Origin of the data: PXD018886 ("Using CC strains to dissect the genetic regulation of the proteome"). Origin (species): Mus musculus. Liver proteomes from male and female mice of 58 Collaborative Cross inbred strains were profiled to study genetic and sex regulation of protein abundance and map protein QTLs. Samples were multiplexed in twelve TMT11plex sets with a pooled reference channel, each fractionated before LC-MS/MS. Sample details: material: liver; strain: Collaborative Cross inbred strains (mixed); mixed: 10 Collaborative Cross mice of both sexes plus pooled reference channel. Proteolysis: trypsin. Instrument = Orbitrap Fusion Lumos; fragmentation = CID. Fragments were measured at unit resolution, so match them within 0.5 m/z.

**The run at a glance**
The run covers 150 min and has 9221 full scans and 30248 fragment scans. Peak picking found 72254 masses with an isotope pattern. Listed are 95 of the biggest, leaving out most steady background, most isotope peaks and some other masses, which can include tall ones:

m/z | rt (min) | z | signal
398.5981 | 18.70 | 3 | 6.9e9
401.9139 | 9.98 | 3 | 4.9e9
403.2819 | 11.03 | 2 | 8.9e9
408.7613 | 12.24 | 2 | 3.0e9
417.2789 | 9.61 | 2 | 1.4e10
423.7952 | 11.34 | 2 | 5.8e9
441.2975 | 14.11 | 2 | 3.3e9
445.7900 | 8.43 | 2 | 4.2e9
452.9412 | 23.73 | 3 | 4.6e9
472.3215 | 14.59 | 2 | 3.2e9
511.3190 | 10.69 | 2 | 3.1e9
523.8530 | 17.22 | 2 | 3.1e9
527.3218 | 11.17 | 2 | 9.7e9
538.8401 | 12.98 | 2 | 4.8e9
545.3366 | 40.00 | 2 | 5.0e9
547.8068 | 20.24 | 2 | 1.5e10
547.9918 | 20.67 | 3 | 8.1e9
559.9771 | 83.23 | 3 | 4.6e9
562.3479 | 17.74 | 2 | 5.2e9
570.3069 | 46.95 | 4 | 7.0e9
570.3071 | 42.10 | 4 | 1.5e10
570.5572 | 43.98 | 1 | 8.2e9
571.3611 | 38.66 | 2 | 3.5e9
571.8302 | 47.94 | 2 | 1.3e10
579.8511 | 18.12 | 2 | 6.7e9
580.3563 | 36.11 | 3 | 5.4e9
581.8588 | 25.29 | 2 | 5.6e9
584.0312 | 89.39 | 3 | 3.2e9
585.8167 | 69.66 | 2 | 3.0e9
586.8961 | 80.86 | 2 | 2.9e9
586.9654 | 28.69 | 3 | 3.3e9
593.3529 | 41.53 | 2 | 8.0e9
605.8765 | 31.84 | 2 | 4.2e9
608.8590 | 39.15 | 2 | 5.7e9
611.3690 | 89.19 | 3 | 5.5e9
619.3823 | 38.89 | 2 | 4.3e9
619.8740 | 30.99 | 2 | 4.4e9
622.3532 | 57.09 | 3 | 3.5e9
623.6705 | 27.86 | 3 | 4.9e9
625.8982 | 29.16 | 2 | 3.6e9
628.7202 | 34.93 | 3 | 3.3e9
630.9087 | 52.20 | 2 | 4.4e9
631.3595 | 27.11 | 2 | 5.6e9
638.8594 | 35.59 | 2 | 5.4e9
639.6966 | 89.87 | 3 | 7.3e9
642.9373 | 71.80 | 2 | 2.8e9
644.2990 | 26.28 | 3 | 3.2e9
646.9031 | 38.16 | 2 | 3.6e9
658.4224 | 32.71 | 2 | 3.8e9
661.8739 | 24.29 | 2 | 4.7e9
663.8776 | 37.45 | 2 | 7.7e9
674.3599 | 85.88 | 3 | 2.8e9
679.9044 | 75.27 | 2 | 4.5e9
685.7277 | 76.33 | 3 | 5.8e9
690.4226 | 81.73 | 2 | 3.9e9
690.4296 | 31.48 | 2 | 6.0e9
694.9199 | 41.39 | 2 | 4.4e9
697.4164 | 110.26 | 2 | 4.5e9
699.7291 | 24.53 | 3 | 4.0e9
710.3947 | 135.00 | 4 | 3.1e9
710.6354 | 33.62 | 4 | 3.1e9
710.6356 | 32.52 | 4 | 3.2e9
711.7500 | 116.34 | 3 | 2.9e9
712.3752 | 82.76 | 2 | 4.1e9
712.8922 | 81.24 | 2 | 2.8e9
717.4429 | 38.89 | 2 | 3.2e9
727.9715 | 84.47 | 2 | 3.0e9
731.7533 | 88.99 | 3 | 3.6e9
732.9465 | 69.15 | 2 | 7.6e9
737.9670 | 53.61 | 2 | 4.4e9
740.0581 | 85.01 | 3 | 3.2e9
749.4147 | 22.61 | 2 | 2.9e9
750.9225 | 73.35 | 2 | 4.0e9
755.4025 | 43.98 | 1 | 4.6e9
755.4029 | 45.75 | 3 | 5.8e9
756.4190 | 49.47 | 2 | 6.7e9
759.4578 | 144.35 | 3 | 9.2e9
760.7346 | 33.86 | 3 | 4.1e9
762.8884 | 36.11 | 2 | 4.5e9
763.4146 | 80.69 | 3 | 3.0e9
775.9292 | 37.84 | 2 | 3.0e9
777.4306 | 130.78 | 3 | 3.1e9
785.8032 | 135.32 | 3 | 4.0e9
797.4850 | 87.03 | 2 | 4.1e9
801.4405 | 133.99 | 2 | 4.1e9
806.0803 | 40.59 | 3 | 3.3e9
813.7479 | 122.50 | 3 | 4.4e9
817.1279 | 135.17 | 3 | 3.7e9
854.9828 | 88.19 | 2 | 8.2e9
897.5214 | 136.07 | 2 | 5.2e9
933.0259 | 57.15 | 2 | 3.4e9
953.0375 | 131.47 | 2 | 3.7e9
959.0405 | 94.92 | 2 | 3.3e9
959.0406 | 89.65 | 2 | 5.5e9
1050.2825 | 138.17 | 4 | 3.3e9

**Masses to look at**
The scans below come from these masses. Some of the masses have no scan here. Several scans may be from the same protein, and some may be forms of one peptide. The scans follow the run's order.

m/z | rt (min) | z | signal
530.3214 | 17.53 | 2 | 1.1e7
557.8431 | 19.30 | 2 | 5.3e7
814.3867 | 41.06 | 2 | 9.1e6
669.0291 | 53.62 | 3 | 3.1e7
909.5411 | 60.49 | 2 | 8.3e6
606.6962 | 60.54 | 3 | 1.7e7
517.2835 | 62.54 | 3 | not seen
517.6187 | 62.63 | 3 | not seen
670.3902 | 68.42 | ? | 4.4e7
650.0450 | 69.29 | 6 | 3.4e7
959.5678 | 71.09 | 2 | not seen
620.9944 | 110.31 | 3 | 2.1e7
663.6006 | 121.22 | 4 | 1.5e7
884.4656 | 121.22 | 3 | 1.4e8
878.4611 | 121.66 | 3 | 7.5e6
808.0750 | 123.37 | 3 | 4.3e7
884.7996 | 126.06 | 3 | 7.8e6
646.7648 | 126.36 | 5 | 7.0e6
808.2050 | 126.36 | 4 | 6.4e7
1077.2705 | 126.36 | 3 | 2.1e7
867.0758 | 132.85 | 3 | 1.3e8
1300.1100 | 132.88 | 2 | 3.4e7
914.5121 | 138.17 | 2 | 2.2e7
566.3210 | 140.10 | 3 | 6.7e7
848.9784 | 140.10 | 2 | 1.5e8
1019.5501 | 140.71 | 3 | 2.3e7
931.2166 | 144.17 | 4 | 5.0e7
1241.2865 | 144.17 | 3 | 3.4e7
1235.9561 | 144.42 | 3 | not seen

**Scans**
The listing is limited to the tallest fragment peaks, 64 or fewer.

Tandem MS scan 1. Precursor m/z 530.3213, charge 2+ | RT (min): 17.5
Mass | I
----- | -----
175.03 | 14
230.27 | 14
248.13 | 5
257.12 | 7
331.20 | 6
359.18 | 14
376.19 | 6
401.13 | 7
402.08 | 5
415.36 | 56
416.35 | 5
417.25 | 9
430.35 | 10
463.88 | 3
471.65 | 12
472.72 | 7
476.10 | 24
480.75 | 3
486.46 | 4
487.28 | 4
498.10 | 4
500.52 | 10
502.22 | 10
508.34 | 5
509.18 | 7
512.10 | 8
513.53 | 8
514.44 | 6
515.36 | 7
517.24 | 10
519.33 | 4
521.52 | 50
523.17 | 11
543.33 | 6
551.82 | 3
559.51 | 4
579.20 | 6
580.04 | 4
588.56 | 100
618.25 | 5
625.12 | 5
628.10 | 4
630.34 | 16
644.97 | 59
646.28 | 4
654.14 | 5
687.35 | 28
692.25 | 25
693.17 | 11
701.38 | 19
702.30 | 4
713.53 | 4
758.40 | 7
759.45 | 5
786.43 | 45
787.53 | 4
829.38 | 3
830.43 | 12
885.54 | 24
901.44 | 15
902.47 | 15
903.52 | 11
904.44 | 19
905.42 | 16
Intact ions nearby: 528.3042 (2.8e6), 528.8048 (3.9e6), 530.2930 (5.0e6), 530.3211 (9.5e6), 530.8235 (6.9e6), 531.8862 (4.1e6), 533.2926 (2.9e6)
Peptide: (+229.16)-EALSGVVR (confidence 98%)
Assigned peaks: 175.03: y1, 517.24: y5, 701.38: y7, 359.18: b1, 543.33: b3, 687.35: b5, 786.43: b6, 885.54: b7, 257.12: y2-NH3, 331.20: a1, 515.36: a3, 758.40: a6, 430.35: y4 or b2, 630.34: y6 or b4, 521.52: prec-H2O^2+, 702.30: y7 M+1, 787.53: b6 M+1

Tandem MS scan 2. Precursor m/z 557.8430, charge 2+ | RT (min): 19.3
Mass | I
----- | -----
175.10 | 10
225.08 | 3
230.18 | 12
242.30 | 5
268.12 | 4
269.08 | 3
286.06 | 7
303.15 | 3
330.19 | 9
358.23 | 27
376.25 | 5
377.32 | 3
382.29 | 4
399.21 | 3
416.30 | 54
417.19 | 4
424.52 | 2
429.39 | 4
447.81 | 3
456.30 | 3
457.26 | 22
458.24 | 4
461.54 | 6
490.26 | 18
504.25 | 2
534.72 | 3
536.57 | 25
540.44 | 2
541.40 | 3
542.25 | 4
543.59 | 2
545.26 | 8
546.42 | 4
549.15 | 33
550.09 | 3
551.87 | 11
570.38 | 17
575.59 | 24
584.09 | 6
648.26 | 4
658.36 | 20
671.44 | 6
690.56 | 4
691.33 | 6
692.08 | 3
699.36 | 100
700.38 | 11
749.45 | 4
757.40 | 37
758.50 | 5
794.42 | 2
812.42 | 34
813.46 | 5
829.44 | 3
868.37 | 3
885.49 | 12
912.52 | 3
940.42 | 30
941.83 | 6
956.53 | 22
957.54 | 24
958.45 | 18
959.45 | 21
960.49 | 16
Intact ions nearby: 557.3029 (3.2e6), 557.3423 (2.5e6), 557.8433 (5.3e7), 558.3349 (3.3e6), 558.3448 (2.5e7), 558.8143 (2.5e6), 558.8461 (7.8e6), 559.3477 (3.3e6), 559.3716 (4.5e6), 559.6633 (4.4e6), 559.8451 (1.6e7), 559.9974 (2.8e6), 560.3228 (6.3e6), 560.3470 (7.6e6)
Peptide: (+229.16)-QVLEIQR (confidence 85%) / (+229.16)-QVLELQR (confidence 15%)
Mass alone cannot separate the I and L versions.
Assigned peaks, assuming the first: 175.10: y1, 303.15: y2, 416.30: y3, 545.26: y4, 658.36: y5, 757.40: y6, 358.23: b1, 457.26: b2, 570.38: b3, 699.36: b4, 812.42: b5, 940.42: b6, 286.06: y2-NH3, 399.21: y3-NH3, 794.42: b5-H2O, 330.19: a1, 429.39: a2, 671.44: a4, 912.52: a6, 549.15: prec-H2O^2+, 417.19: y3 M+1, 458.24: b2 M+1, 700.38: b4 M+1, 758.50: y6 M+1, 813.46: b5 M+1

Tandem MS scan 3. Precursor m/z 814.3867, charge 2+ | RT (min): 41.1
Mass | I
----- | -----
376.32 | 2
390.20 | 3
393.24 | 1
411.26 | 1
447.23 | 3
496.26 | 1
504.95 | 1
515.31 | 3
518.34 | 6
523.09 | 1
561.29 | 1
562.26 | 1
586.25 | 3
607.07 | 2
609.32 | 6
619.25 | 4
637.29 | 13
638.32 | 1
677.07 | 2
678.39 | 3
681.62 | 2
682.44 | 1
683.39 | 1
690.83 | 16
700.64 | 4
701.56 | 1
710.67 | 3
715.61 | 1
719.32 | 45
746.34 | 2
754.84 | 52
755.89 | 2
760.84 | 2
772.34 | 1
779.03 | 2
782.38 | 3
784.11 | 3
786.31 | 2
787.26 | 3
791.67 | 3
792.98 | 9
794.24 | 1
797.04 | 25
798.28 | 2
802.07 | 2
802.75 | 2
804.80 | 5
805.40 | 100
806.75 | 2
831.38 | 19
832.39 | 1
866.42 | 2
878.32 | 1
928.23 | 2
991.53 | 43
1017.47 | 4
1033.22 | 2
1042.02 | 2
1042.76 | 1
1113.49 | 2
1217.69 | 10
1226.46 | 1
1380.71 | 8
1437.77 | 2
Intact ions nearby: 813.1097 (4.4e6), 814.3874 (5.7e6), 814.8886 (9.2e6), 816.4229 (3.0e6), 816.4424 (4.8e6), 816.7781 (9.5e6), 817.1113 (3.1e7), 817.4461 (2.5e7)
Peptide: (+229.16)-ATIANMC(+57.02)PEYGAT (confidence 99%)
Assigned peaks: 637.29: y6, 797.04: y7, 1113.49: y10, 515.31: b3, 586.25: b4, 700.64: b5, 831.38: b6, 991.53: b7, 1217.69: b9, 1380.71: b10, 619.25: y6-H2O, 805.40: prec-H2O^2+, 638.32: y6 M+1, 701.56: b5 M+1, 832.39: b6 M+1

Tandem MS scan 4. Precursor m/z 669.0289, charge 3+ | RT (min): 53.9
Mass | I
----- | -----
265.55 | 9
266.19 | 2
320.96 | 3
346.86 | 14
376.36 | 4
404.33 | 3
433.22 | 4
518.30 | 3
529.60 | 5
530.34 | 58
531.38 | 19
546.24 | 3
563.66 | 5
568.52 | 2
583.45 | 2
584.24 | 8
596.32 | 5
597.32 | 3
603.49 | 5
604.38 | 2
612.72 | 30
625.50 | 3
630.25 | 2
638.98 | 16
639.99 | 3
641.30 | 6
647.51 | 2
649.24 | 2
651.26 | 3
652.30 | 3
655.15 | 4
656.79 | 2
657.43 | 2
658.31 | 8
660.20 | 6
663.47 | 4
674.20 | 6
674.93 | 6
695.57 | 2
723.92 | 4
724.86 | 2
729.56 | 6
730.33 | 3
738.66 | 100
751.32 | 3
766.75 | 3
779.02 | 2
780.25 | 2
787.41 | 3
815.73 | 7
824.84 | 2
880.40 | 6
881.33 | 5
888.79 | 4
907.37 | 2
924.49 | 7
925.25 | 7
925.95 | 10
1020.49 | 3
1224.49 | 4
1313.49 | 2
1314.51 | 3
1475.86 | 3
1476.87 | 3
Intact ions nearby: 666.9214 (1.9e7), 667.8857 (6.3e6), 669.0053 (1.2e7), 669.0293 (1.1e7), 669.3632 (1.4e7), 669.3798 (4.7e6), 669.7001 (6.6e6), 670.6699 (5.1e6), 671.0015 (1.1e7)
Peptide: NPFAHLAEPLDAAQPGK(+229.16) (confidence 99%)
Assigned peaks: 433.22: y2, 530.34: y3, 265.55: y3^2+, 658.31: y4, 751.32: b7, 880.40: b8, 603.49: b11^2+, 638.98: b12^2+, 1475.86: b14, 738.66: b14^2+, 531.38: y3 M+1, 1476.87: b14 M+1

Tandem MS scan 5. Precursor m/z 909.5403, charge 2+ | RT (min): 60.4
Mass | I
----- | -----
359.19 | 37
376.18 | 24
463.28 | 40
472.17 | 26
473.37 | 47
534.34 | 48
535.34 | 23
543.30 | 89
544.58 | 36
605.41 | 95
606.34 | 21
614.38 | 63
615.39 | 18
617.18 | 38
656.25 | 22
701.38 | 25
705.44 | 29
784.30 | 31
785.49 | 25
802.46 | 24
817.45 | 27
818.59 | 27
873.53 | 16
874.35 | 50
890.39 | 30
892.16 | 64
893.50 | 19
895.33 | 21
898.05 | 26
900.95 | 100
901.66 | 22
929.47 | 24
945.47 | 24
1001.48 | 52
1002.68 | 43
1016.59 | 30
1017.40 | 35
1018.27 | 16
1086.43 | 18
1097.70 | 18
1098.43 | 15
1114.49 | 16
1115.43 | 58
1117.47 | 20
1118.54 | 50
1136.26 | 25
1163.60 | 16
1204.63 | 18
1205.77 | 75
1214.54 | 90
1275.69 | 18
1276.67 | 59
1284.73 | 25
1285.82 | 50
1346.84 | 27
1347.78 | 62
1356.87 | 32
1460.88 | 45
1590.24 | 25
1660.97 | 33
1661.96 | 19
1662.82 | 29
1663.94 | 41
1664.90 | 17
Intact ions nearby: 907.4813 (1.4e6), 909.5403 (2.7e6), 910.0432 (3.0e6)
Peptide: (+229.16)-EIAASTAQLVAASK(+229.16) (confidence 99%)
Assigned peaks: 376.18: y1, 463.28: y2, 534.34: y3, 605.41: y4, 817.45: y6, 945.47: y7, 473.37: y7^2+, 1016.59: y8, 1204.63: y10, 1275.69: y11, 1346.84: y12, 359.19: b1, 472.17: b2, 543.30: b3, 614.38: b4, 701.38: b5, 802.46: b6, 873.53: b7, 1001.48: b8, 1114.49: b9, 1284.73: b11, 535.34: y3 M+1, 606.34: y4 M+1, 615.39: b4 M+1

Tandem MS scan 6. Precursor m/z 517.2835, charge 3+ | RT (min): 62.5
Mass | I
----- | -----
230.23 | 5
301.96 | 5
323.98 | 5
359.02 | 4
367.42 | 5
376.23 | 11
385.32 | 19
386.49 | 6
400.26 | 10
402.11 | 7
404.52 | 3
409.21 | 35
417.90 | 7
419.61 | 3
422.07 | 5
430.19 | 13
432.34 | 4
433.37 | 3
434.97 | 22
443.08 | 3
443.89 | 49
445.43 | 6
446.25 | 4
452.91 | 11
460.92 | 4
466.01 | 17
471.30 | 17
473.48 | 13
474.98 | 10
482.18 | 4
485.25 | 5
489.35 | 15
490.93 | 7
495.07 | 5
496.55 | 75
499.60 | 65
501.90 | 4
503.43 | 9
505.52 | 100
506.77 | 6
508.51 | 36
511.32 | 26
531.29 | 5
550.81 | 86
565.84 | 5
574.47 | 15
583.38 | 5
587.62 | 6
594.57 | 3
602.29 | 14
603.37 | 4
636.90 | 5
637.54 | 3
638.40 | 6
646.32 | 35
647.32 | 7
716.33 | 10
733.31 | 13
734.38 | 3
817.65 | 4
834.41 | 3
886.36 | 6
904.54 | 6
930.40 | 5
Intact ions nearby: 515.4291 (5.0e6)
Peptide: (+229.16)-QIMNTSFNPLR (confidence 99%)
Assigned peaks: 385.32: y3, 646.32: y5, 733.31: y6, 834.41: y7, 474.98: y8^2+, 471.30: b2, 602.29: b3, 716.33: b4, 409.21: b5^2+, 904.54: b6, 452.91: b6^2+, 583.38: b8^2+, 930.40: y8-H2O, 400.26: b5-H2O^2+, 443.89: b6-H2O^2+, 574.47: b8-H2O^2+, 511.32: prec-H2O^3+, 386.49: y3 M+1, 603.37: b3 M+1, 647.32: y5 M+1, 734.38: y6 M+1

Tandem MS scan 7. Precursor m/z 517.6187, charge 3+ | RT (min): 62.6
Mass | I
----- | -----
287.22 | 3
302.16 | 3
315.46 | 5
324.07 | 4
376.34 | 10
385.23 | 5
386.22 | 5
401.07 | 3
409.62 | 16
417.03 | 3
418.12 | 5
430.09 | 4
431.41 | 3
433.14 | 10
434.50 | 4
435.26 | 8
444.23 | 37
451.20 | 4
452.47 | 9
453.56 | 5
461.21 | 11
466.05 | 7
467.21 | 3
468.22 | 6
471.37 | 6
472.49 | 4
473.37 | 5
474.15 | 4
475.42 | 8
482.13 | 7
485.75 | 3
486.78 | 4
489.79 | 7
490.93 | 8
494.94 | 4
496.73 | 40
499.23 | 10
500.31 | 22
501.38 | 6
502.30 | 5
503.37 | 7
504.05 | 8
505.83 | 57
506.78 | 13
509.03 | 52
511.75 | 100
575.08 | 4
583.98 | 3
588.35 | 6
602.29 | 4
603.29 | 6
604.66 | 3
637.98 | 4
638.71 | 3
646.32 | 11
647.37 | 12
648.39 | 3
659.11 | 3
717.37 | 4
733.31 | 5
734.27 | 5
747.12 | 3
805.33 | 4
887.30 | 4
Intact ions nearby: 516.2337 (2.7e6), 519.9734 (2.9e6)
Peptide: (+229.16)-QIMNTSFNPLR with an M+1 precursor (confidence 80%) / anything else (confidence 20%)
Assigned peaks: 385.23: y3, 499.23: y4, 646.32: y5, 733.31: y6, 471.37: b2, 602.29: b3, 409.62: b5^2+

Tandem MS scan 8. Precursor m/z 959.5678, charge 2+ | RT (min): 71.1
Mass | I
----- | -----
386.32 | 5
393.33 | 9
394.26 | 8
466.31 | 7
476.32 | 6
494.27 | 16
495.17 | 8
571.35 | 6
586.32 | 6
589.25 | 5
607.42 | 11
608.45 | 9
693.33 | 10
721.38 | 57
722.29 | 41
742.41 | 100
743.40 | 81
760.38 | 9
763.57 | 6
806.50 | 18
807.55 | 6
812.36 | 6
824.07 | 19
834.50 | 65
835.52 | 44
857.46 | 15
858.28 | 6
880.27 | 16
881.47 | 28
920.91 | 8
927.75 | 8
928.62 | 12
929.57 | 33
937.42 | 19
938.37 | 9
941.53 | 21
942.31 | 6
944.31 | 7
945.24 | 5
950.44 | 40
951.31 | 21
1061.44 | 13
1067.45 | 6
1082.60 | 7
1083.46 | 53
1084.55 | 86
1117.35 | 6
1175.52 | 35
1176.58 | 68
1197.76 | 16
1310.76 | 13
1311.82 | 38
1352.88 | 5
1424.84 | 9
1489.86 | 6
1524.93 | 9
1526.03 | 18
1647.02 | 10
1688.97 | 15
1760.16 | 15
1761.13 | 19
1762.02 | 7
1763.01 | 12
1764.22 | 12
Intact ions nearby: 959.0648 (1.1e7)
Peptide: (+229.16)-YTIN(+0.98)IPEDLK(+229.16)PR (confidence 60%) / (+229.16)-YTINIPEDLK(+229.16)PR with an M+1 precursor (confidence 25%)
A deamidated peptide is hard to tell from a heavier isotope of the unmodified one.
Assigned peaks, assuming the first: 742.41: y4, 857.46: y5, 1083.46: y7, 1311.82: y9, 1424.84: y10, 1526.03: y11, 763.57: y11^2+, 393.33: b1, 494.27: b2, 607.42: b3, 1061.44: b7, 1176.58: b8, 1647.02: b10, 824.07: b10^2+, 476.32: b2-H2O, 589.25: b3-H2O, 466.31: a2, 950.44: prec-H2O^2+, 858.28: y5 M+1

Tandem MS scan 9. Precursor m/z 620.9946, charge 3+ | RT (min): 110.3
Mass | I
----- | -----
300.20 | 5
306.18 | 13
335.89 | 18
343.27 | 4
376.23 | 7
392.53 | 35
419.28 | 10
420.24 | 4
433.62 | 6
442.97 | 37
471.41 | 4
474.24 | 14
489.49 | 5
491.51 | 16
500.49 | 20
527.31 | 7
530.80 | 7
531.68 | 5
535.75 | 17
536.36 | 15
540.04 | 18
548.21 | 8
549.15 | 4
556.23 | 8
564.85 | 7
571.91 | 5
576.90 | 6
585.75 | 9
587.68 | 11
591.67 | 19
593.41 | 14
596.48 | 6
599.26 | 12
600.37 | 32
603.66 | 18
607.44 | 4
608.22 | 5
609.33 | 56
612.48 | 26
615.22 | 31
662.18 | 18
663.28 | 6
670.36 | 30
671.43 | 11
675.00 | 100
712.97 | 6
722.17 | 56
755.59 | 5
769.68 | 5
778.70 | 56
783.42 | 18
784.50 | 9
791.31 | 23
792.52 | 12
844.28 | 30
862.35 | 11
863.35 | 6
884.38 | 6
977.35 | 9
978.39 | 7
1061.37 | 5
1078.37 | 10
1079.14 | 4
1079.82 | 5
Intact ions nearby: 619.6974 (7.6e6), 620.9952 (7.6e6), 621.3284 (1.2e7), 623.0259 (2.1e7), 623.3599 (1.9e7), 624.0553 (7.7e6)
Peptide: (+229.16)-LQQALTDAENEIMR (confidence 99%)
Assigned peaks: 306.18: y2, 419.28: y3, 548.21: y4, 662.18: y5, 791.31: y6, 862.35: y7, 977.35: y8, 1078.37: y9, 540.04: y9^2+, 596.48: y10^2+, 343.27: b1, 599.26: b3, 670.36: b4, 783.42: b5, 884.38: b6, 442.97: b6^2+, 500.49: b7^2+, 535.75: b8^2+, 600.37: b9^2+, 722.17: b11^2+, 778.70: b12^2+, 1061.37: y9-NH3, 712.97: b11-H2O^2+, 844.28: b13^2+ or y7-H2O, 615.22: prec-H2O^3+, 420.24: y3 M+1, 549.15: y4 M+1, 663.28: y5 M+1, 671.43: b4 M+1, 784.50: b5 M+1, 863.35: y7 M+1, 978.39: y8 M+1

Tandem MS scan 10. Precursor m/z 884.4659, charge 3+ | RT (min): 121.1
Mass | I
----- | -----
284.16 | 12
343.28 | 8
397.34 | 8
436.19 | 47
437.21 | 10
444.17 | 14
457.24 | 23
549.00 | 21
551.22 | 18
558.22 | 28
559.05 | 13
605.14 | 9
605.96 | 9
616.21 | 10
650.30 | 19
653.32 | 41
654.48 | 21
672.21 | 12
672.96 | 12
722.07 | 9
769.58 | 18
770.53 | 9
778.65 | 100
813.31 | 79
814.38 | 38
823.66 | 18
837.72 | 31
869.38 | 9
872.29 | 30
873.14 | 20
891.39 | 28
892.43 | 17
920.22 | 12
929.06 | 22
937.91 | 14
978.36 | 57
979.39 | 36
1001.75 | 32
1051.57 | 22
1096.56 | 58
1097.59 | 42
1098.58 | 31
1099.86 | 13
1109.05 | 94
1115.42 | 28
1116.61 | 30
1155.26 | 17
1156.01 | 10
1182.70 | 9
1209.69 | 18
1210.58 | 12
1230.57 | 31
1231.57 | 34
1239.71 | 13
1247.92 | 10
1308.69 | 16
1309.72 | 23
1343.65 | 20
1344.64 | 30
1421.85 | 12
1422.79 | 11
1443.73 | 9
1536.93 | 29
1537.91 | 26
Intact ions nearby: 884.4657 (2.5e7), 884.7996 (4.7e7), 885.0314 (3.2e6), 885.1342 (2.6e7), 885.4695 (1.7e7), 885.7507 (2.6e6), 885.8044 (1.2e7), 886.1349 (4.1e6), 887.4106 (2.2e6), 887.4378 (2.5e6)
Peptide: (+229.16)-INPVC(+57.02)PADLVIDHSIQVDFNR (confidence 99%)
Assigned peaks: 436.19: y3, 551.22: y4, 650.30: y5, 891.39: y7, 978.36: y8, 1115.42: y9, 1230.57: y10, 616.21: y10^2+, 1343.65: y11, 672.21: y11^2+, 722.07: y12^2+, 778.65: y13^2+, 920.22: y16^2+, 1155.26: y20^2+, 343.28: b1, 457.24: b2, 653.32: b4, 813.31: b5, 1096.56: b8, 1209.69: b9, 1308.69: b10, 1421.85: b11, 1536.93: b12, 837.72: b13^2+, 937.91: b15^2+, 1001.75: b16^2+, 1051.57: b17^2+, 1109.05: b18^2+, 437.21: y3 M+1, 654.48: b4 M+1, 814.38: b5 M+1, 979.39: y8 M+1, 1097.59: b8 M+1, 1210.58: b9 M+1, 1422.79: b11 M+1, 1537.91: b12 M+1

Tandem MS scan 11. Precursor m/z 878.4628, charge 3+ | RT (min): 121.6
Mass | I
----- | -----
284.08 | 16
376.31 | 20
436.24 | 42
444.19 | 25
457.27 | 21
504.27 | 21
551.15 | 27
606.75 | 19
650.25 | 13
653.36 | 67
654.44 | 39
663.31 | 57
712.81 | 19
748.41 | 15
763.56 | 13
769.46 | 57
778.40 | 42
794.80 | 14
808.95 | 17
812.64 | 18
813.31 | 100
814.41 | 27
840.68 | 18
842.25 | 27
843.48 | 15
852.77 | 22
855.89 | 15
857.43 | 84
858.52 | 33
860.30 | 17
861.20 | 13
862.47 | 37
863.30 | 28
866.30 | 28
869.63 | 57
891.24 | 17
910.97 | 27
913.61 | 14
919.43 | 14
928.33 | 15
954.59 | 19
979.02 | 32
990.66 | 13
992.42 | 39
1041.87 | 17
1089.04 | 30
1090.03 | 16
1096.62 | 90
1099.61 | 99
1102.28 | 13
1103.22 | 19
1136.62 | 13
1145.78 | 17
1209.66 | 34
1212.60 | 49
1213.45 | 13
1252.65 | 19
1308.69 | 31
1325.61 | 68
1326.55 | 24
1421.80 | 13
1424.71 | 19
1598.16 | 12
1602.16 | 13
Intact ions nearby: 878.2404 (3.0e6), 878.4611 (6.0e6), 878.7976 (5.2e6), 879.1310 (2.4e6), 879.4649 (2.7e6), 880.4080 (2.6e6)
Peptide: (+229.16)-INPVC(+57.02)PADLVID(-18.01)HSIQVDFNR (confidence 45%) / (+229.16)-INPVC(+57.02)PADLVIDHS(-18.01)IQVDFNR (confidence 40%)
The doubt is over which residue is modified.
Assigned peaks, assuming the first: 436.24: y3, 551.15: y4, 650.25: y5, 778.40: y6, 1212.60: y10, 606.75: y10^2+, 1325.61: y11, 663.31: y11^2+, 1424.71: y12, 712.81: y12^2+, 769.46: y13^2+, 862.47: y15^2+, 910.97: y16^2+, 1089.04: y19^2+, 457.27: b2, 653.36: b4, 813.31: b5, 1096.62: b8, 1209.66: b9, 1308.69: b10, 1421.80: b11, 928.33: b15^2+, 992.42: b16^2+, 1041.87: b17^2+, 1099.61: b18^2+, 814.41: b5 M+1, 1213.45: y10 M+1, 1326.55: y11 M+1

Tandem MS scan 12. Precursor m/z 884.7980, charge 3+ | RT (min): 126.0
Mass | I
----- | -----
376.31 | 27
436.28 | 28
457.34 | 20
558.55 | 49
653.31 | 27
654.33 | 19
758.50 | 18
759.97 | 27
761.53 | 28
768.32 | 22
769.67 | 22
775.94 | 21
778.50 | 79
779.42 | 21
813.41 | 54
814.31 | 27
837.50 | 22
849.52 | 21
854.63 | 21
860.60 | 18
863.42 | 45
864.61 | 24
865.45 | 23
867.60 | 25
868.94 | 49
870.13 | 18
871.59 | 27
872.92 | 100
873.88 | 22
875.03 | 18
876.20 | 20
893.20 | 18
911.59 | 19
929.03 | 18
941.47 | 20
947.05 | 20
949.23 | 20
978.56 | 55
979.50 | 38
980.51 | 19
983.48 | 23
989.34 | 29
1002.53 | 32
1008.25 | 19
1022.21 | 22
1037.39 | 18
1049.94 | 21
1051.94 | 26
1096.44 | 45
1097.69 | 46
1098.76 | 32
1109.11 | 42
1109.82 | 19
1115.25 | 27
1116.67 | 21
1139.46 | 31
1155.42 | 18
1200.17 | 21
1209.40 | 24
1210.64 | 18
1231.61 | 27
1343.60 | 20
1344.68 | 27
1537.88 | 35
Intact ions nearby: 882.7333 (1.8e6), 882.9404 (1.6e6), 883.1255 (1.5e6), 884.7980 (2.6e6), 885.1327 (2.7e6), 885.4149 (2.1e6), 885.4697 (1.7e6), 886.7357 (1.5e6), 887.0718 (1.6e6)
Against scan 10, the neutral mass is about 1.00 Da heavier. Recurring here: scan 10's b2, b4, b5, b8, b13^2+, b18^2+ and y3.
Peptide: (+229.16)-INPVC(+57.02)PADLVIDHSIQ(+0.98)VDFNR (confidence 65%) / (+229.16)-IN(+0.98)PVC(+57.02)PADLVIDHSIQVDFNR (confidence 5%) / (+229.16)-INPVC(+57.02)PADLVIDHSIQVDFNR with an M+1 precursor (confidence 5%) / anything else (confidence 25%)
Assigned peaks, assuming the first: 436.28: y3, 779.42: y6, 979.50: y8, 1116.67: y9, 1231.61: y10, 1344.68: y11, 1049.94: y18^2+, 457.34: b2, 653.31: b4, 813.41: b5, 1096.44: b8, 837.50: b13^2+, 1109.11: b18^2+, 911.59: y16-H2O^2+, 759.97: b12-H2O^2+, 814.31: b5 M+1, 980.51: y8 M+1

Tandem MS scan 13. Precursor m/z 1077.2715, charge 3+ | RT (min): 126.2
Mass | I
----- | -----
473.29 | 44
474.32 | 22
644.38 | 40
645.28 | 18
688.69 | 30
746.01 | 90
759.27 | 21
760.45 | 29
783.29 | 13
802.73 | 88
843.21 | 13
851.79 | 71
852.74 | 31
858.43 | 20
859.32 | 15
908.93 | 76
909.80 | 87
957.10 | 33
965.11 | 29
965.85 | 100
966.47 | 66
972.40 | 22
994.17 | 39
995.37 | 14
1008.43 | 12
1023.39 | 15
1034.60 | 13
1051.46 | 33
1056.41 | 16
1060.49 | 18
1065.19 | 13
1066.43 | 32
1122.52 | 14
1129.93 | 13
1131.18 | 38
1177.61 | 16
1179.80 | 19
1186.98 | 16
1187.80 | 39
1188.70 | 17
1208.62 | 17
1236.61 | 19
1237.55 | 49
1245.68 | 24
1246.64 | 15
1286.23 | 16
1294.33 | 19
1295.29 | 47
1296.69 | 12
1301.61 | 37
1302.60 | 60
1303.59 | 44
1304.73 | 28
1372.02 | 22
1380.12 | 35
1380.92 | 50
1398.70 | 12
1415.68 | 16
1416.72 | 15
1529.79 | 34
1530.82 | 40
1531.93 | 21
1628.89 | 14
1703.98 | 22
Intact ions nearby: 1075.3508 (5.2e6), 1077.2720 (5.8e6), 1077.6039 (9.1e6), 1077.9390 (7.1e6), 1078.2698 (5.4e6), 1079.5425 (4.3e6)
Peptide: (+229.16)-VLQVLHQNNVDLVNIGGTDIVDGNPK(+229.16) (confidence 90%)
Assigned peaks: 473.29: y2, 644.38: y4, 759.27: y5, 858.43: y6, 1187.80: y9, 1301.61: y11, 851.79: b13^2+, 908.93: b14^2+, 965.11: b15^2+, 1129.93: b19^2+, 1186.98: b20^2+, 1236.61: b21^2+, 1177.61: b20-H2O^2+, 645.28: y4 M+1, 1188.70: y9 M+1

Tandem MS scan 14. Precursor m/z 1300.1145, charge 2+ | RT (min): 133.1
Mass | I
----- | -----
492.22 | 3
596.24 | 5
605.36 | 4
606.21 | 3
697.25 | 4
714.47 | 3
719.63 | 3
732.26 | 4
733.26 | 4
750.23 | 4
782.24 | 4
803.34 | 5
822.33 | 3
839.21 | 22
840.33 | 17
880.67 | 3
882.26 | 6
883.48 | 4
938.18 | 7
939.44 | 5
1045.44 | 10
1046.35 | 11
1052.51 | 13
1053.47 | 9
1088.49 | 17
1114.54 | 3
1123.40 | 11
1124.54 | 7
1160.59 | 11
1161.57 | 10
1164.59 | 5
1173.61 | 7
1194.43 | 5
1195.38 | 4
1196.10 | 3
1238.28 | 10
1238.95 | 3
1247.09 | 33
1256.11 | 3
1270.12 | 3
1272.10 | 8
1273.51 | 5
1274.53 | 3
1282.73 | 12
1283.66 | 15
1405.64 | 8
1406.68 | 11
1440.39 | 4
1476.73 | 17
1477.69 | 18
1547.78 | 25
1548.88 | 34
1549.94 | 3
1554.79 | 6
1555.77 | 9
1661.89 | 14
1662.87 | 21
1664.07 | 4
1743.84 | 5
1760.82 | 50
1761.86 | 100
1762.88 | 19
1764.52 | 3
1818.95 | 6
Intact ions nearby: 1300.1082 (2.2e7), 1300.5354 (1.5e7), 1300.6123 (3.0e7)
Peptide: (+229.16)-VYINYYDMNAANVGWNGSTFA (confidence 99%)
Assigned peaks: 596.24: y6, 782.24: y7, 839.21: y8, 1052.51: y10, 1123.40: y11, 1194.43: y12, 1554.79: y15, 492.22: b2, 605.36: b3, 1045.44: b6, 1160.59: b7, 1405.64: b9, 1476.73: b10, 1547.78: b11, 1661.89: b12, 1760.82: b13, 822.33: y8-NH3, 1273.51: b8-H2O, 1743.84: b13-NH3, 1053.47: y10 M+1, 1124.54: y11 M+1, 1161.57: b7 M+1, 1195.38: y12 M+1, 1477.69: b10 M+1

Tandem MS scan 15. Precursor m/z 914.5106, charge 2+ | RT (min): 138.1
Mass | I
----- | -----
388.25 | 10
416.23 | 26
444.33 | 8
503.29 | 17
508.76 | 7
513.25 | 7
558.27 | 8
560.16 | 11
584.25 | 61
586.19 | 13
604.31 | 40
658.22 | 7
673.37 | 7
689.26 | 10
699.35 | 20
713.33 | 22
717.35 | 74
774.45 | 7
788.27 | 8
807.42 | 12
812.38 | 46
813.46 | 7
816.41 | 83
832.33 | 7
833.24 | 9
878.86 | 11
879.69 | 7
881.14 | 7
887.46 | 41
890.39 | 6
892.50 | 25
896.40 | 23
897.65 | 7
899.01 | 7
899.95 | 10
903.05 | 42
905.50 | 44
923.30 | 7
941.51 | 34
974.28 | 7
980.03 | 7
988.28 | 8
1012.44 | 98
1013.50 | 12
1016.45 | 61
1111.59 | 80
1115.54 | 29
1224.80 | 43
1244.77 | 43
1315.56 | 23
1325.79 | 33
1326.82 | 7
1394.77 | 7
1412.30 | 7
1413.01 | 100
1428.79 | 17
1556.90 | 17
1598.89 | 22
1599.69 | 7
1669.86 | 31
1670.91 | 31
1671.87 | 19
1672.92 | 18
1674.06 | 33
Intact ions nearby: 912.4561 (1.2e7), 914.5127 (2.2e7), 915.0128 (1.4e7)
Peptide: (+229.16)-WSTLVAEVEALQPR (confidence 99%)
Assigned peaks: 513.25: y4, 584.25: y5, 713.33: y6, 812.38: y7, 941.51: y8, 1012.44: y9, 1111.59: y10, 1224.80: y11, 1325.79: y12, 416.23: b1, 503.29: b2, 604.31: b3, 717.35: b4, 816.41: b5, 887.46: b6, 1016.45: b7, 1115.54: b8, 1315.56: b10, 1428.79: b11, 1556.90: b12, 923.30: y8-H2O, 1394.77: y13-H2O, 586.19: b3-H2O, 699.35: b4-H2O, 388.25: a1, 689.26: a4, 905.50: prec-H2O^2+, 813.46: y7 M+1, 1013.50: y9 M+1, 1326.82: y12 M+1

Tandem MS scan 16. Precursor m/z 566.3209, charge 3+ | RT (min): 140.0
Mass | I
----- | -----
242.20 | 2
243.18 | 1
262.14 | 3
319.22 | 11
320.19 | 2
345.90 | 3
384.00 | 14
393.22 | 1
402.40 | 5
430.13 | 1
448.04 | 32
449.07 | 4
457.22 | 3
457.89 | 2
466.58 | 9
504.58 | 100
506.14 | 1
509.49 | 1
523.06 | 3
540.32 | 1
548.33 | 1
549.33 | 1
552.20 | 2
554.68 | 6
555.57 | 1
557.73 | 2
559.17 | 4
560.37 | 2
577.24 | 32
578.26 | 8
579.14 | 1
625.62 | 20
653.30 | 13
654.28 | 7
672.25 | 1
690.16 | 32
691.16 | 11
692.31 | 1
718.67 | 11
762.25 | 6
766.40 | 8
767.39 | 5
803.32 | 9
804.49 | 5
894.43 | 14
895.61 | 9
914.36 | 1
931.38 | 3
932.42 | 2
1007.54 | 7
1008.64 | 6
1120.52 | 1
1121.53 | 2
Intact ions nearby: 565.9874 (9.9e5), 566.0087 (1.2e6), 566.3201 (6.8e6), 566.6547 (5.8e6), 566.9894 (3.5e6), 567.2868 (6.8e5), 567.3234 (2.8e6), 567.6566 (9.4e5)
Peptide: (+229.16)-FYIIQLLEEGSR (confidence 99%)
Assigned peaks: 262.14: y2, 319.22: y3, 448.04: y4, 577.24: y5, 803.32: y7, 402.40: y7^2+, 931.38: y8, 466.58: y8^2+, 653.30: b3, 766.40: b4, 894.43: b5, 1007.54: b6, 504.58: b6^2+, 625.62: b8^2+, 718.67: b10^2+, 559.17: y5-H2O, 457.22: y8-H2O^2+, 690.16: y6 or b9^2+, 449.07: y4 M+1, 578.26: y5 M+1, 654.28: b3 M+1, 767.39: b4 M+1, 804.49: y7 M+1, 895.61: b5 M+1, 932.42: y8 M+1

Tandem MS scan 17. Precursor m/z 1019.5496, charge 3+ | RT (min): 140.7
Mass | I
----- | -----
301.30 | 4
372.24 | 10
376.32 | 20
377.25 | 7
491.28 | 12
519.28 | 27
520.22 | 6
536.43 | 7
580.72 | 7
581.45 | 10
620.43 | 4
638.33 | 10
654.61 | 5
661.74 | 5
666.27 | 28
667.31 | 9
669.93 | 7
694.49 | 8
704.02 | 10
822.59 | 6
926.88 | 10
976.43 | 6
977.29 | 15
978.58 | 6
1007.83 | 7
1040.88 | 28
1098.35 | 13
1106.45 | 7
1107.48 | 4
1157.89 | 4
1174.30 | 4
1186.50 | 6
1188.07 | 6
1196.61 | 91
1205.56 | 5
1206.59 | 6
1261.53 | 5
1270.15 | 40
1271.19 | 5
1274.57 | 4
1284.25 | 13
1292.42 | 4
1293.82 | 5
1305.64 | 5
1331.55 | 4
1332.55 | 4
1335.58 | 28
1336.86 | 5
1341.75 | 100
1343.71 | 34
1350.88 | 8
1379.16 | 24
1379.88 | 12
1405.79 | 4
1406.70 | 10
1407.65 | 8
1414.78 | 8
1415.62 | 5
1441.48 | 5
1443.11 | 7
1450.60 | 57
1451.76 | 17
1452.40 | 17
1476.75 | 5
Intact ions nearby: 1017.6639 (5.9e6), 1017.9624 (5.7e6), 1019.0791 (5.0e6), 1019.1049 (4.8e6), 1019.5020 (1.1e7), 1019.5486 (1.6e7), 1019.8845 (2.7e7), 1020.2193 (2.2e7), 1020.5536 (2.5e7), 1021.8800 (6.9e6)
Peptide: (+229.16)-AAFFPVDEVSIAYLLQTGREEDK(+229.16) (confidence 99%)
Assigned peaks: 376.32: y1, 491.28: y2, 620.43: y3, 926.88: y14^2+, 1040.88: y16^2+, 1098.35: y17^2+, 1196.61: y19^2+, 1270.15: y20^2+, 1379.16: y22^2+, 301.30: b1, 372.24: b2, 519.28: b3, 666.27: b4, 1106.45: b8, 1205.56: b9, 1405.79: b11, 1476.75: b12, 694.49: b11-H2O^2+, 638.33: a4, 377.25: y1 M+1, 520.22: b3 M+1, 667.31: b4 M+1, 1107.48: b8 M+1

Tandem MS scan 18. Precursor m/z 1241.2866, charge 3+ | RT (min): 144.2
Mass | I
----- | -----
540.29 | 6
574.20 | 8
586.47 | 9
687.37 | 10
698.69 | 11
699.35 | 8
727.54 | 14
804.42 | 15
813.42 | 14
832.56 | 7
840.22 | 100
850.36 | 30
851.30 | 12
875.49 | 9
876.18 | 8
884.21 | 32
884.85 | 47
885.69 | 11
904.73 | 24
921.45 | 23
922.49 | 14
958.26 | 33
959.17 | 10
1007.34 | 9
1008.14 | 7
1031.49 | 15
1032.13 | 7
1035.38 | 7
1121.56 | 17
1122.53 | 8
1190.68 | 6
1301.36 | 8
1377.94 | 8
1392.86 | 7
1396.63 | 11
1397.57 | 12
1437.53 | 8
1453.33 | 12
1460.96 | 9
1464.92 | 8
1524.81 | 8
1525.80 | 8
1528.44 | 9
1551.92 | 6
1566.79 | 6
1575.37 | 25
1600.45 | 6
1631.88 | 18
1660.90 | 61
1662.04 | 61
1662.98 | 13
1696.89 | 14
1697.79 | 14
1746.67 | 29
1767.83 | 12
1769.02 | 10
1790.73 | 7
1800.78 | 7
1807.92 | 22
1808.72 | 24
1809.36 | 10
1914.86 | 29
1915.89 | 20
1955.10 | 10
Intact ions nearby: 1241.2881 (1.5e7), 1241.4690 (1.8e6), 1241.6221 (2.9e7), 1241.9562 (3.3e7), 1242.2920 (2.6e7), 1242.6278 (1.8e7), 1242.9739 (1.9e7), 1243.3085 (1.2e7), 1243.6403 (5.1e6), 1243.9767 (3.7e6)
Peptide: (+229.16)-ATIANM(+15.99)C(+57.02)PEYGATAAFFPVDEVSIAYLLQTGR (confidence 90%)
Assigned peaks: 574.20: y5, 687.37: y6, 850.36: y7, 921.45: y8, 1121.56: y10, 1464.92: y13, 1660.90: y15, 1807.92: y16, 904.73: y16^2+, 1955.10: y17, 586.47: b4, 1007.34: b7, 1396.63: b10, 727.54: b11^2+, 1524.81: b12, 813.42: b13^2+, 1696.89: b14, 1767.83: b15, 884.85: b15^2+, 1914.86: b16, 958.26: b16^2+, 1031.49: b17^2+, 832.56: y7-H2O, 851.30: y7 M+1, 922.49: y8 M+1, 1008.14: b7 M+1, 1122.53: y10 M+1, 1525.80: b12 M+1, 1662.04: y15 M+1, 1697.79: b14 M+1, 1769.02: b15 M+1, 1808.72: y16 M+1, 1915.89: b16 M+1

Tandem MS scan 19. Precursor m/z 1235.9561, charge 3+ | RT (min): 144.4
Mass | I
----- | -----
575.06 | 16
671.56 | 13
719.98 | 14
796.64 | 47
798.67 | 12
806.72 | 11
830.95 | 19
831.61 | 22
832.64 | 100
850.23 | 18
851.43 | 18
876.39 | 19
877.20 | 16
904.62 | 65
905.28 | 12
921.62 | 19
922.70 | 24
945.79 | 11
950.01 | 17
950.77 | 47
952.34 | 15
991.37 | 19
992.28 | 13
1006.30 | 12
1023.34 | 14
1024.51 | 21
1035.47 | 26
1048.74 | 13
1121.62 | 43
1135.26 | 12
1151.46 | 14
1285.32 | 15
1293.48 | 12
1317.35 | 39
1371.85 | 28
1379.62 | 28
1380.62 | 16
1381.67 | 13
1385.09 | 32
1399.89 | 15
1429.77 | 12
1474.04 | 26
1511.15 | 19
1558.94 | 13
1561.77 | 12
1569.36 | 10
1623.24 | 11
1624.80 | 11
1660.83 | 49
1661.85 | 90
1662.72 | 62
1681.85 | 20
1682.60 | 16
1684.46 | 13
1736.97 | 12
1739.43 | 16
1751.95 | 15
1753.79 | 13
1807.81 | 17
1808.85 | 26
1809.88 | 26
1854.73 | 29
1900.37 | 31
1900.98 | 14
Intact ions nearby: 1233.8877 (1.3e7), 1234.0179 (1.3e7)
Against scan 18, this peptide measures about 15.99 Da lighter. The peaks in common include scan 18's y8, y15, y16 and y16^2+. Moved by the same mass, divided by the ion's charge: that scan's b7 to 991.37, b15 to 1751.95, b16^2+ to 950.01.
Peptide: (+229.16)-ATIANMC(+57.02)PEYGATAAFFPVDEVSIAYLLQTGR (confidence 90%)
Assigned peaks: 921.62: y8, 1660.83: y15, 830.95: y15^2+, 1807.81: y16, 904.62: y16^2+, 1135.26: y21^2+, 831.61: b6, 991.37: b7, 1751.95: b15, 950.01: b16^2+, 1293.48: b22^2+, 1623.24: b28^2+, 1121.62: y10 or b19^2+, 992.28: b7 M+1

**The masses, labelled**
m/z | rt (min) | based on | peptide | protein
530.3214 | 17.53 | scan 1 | (+229.16)-EALSGVVR | Hip1r
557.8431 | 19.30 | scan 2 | (+229.16)-QVLEIQR | Lmf1 (or a close relative)
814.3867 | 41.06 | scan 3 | (+229.16)-ATIANMC(+57.02)PEYGAT | Aco1
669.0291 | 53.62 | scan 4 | NPFAHLAEPLDAAQPGK(+229.16) | Aco1
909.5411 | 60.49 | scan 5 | (+229.16)-EIAASTAQLVAASK(+229.16) | Hip1r (or a close relative)
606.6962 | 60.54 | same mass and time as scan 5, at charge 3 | (+229.16)-EIAASTAQLVAASK(+229.16) | Hip1r (or a close relative)
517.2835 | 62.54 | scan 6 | (+229.16)-QIMNTSFNPLR | Lmf1
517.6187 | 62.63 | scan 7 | (+229.16)-QIMNTSFNPLR with an M+1 precursor (uncertain) | Lmf1, if the peptide is right
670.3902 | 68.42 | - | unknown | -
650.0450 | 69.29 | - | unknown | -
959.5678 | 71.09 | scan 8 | (+229.16)-YTIN(+0.98)IPEDLK(+229.16)PR (uncertain) | Aco1
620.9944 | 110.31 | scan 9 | (+229.16)-LQQALTDAENEIMR | Trip11
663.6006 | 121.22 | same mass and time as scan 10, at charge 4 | (+229.16)-INPVC(+57.02)PADLVIDHSIQVDFNR | Aco1
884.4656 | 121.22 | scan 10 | (+229.16)-INPVC(+57.02)PADLVIDHSIQVDFNR | Aco1
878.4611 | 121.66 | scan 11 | (+229.16)-INPVC(+57.02)PADLVID(-18.01)HSIQVDFNR (site uncertain) | Aco1
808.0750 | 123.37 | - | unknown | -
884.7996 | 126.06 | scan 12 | (+229.16)-INPVC(+57.02)PADLVIDHSIQ(+0.98)VDFNR (uncertain) | Aco1, if the peptide is right
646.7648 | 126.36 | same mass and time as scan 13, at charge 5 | (+229.16)-VLQVLHQNNVDLVNIGGTDIVDGNPK(+229.16) | Utrn
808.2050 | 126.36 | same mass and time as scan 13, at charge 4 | (+229.16)-VLQVLHQNNVDLVNIGGTDIVDGNPK(+229.16) | Utrn
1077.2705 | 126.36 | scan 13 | (+229.16)-VLQVLHQNNVDLVNIGGTDIVDGNPK(+229.16) | Utrn
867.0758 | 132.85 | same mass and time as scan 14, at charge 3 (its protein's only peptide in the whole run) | (+229.16)-VYINYYDMNAANVGWNGSTFA | Mif (rests on one peptide)
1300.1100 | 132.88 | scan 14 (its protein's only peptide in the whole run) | (+229.16)-VYINYYDMNAANVGWNGSTFA | Mif (rests on one peptide)
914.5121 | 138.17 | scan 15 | (+229.16)-WSTLVAEVEALQPR | Utrn
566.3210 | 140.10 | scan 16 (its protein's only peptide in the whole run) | (+229.16)-FYIIQLLEEGSR | Parp3 (rests on one peptide)
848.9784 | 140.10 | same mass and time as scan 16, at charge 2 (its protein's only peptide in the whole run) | (+229.16)-FYIIQLLEEGSR | Parp3 (rests on one peptide)
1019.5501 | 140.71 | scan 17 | (+229.16)-AAFFPVDEVSIAYLLQTGREEDK(+229.16) | Aco1
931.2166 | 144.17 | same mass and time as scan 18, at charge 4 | (+229.16)-ATIANM(+15.99)C(+57.02)PEYGATAAFFPVDEVSIAYLLQTGR | Aco1
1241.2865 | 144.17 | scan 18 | (+229.16)-ATIANM(+15.99)C(+57.02)PEYGATAAFFPVDEVSIAYLLQTGR | Aco1
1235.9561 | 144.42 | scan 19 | (+229.16)-ATIANMC(+57.02)PEYGATAAFFPVDEVSIAYLLQTGR | Aco1

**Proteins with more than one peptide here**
- Scans 1 and 5: 2 peptides of Huntingtin-interacting protein 1-related protein (Hip1r, Q9JKY5). These scans cover residues 557-564 and 909-922 of its 1068 residues. 1 of the peptides could also come from a close relative.
- Scans 2 and 6: 2 peptides of Lipase maturation factor 1 (Lmf1, Q3U3R4). These scans cover residues 342-348 and 393-403 of its 574 residues. 1 of the peptides could also come from a close relative. Scan 7 may belong here too.
- Scans 3, 4, 8, 10, 11, 17, 18 and 19: 6 peptides of Cytoplasmic aconitate hydratase (Aco1, P28271). These scans cover residues 3-19, 114-134, 294-329 and 835-846 of its 889 residues. Scan 12 may belong here too.
- Scans 13 and 15: 2 peptides of Utrophin (Utrn, E9Q6R7). These scans cover residues 96-121 and 2065-2078 of its 3430 residues.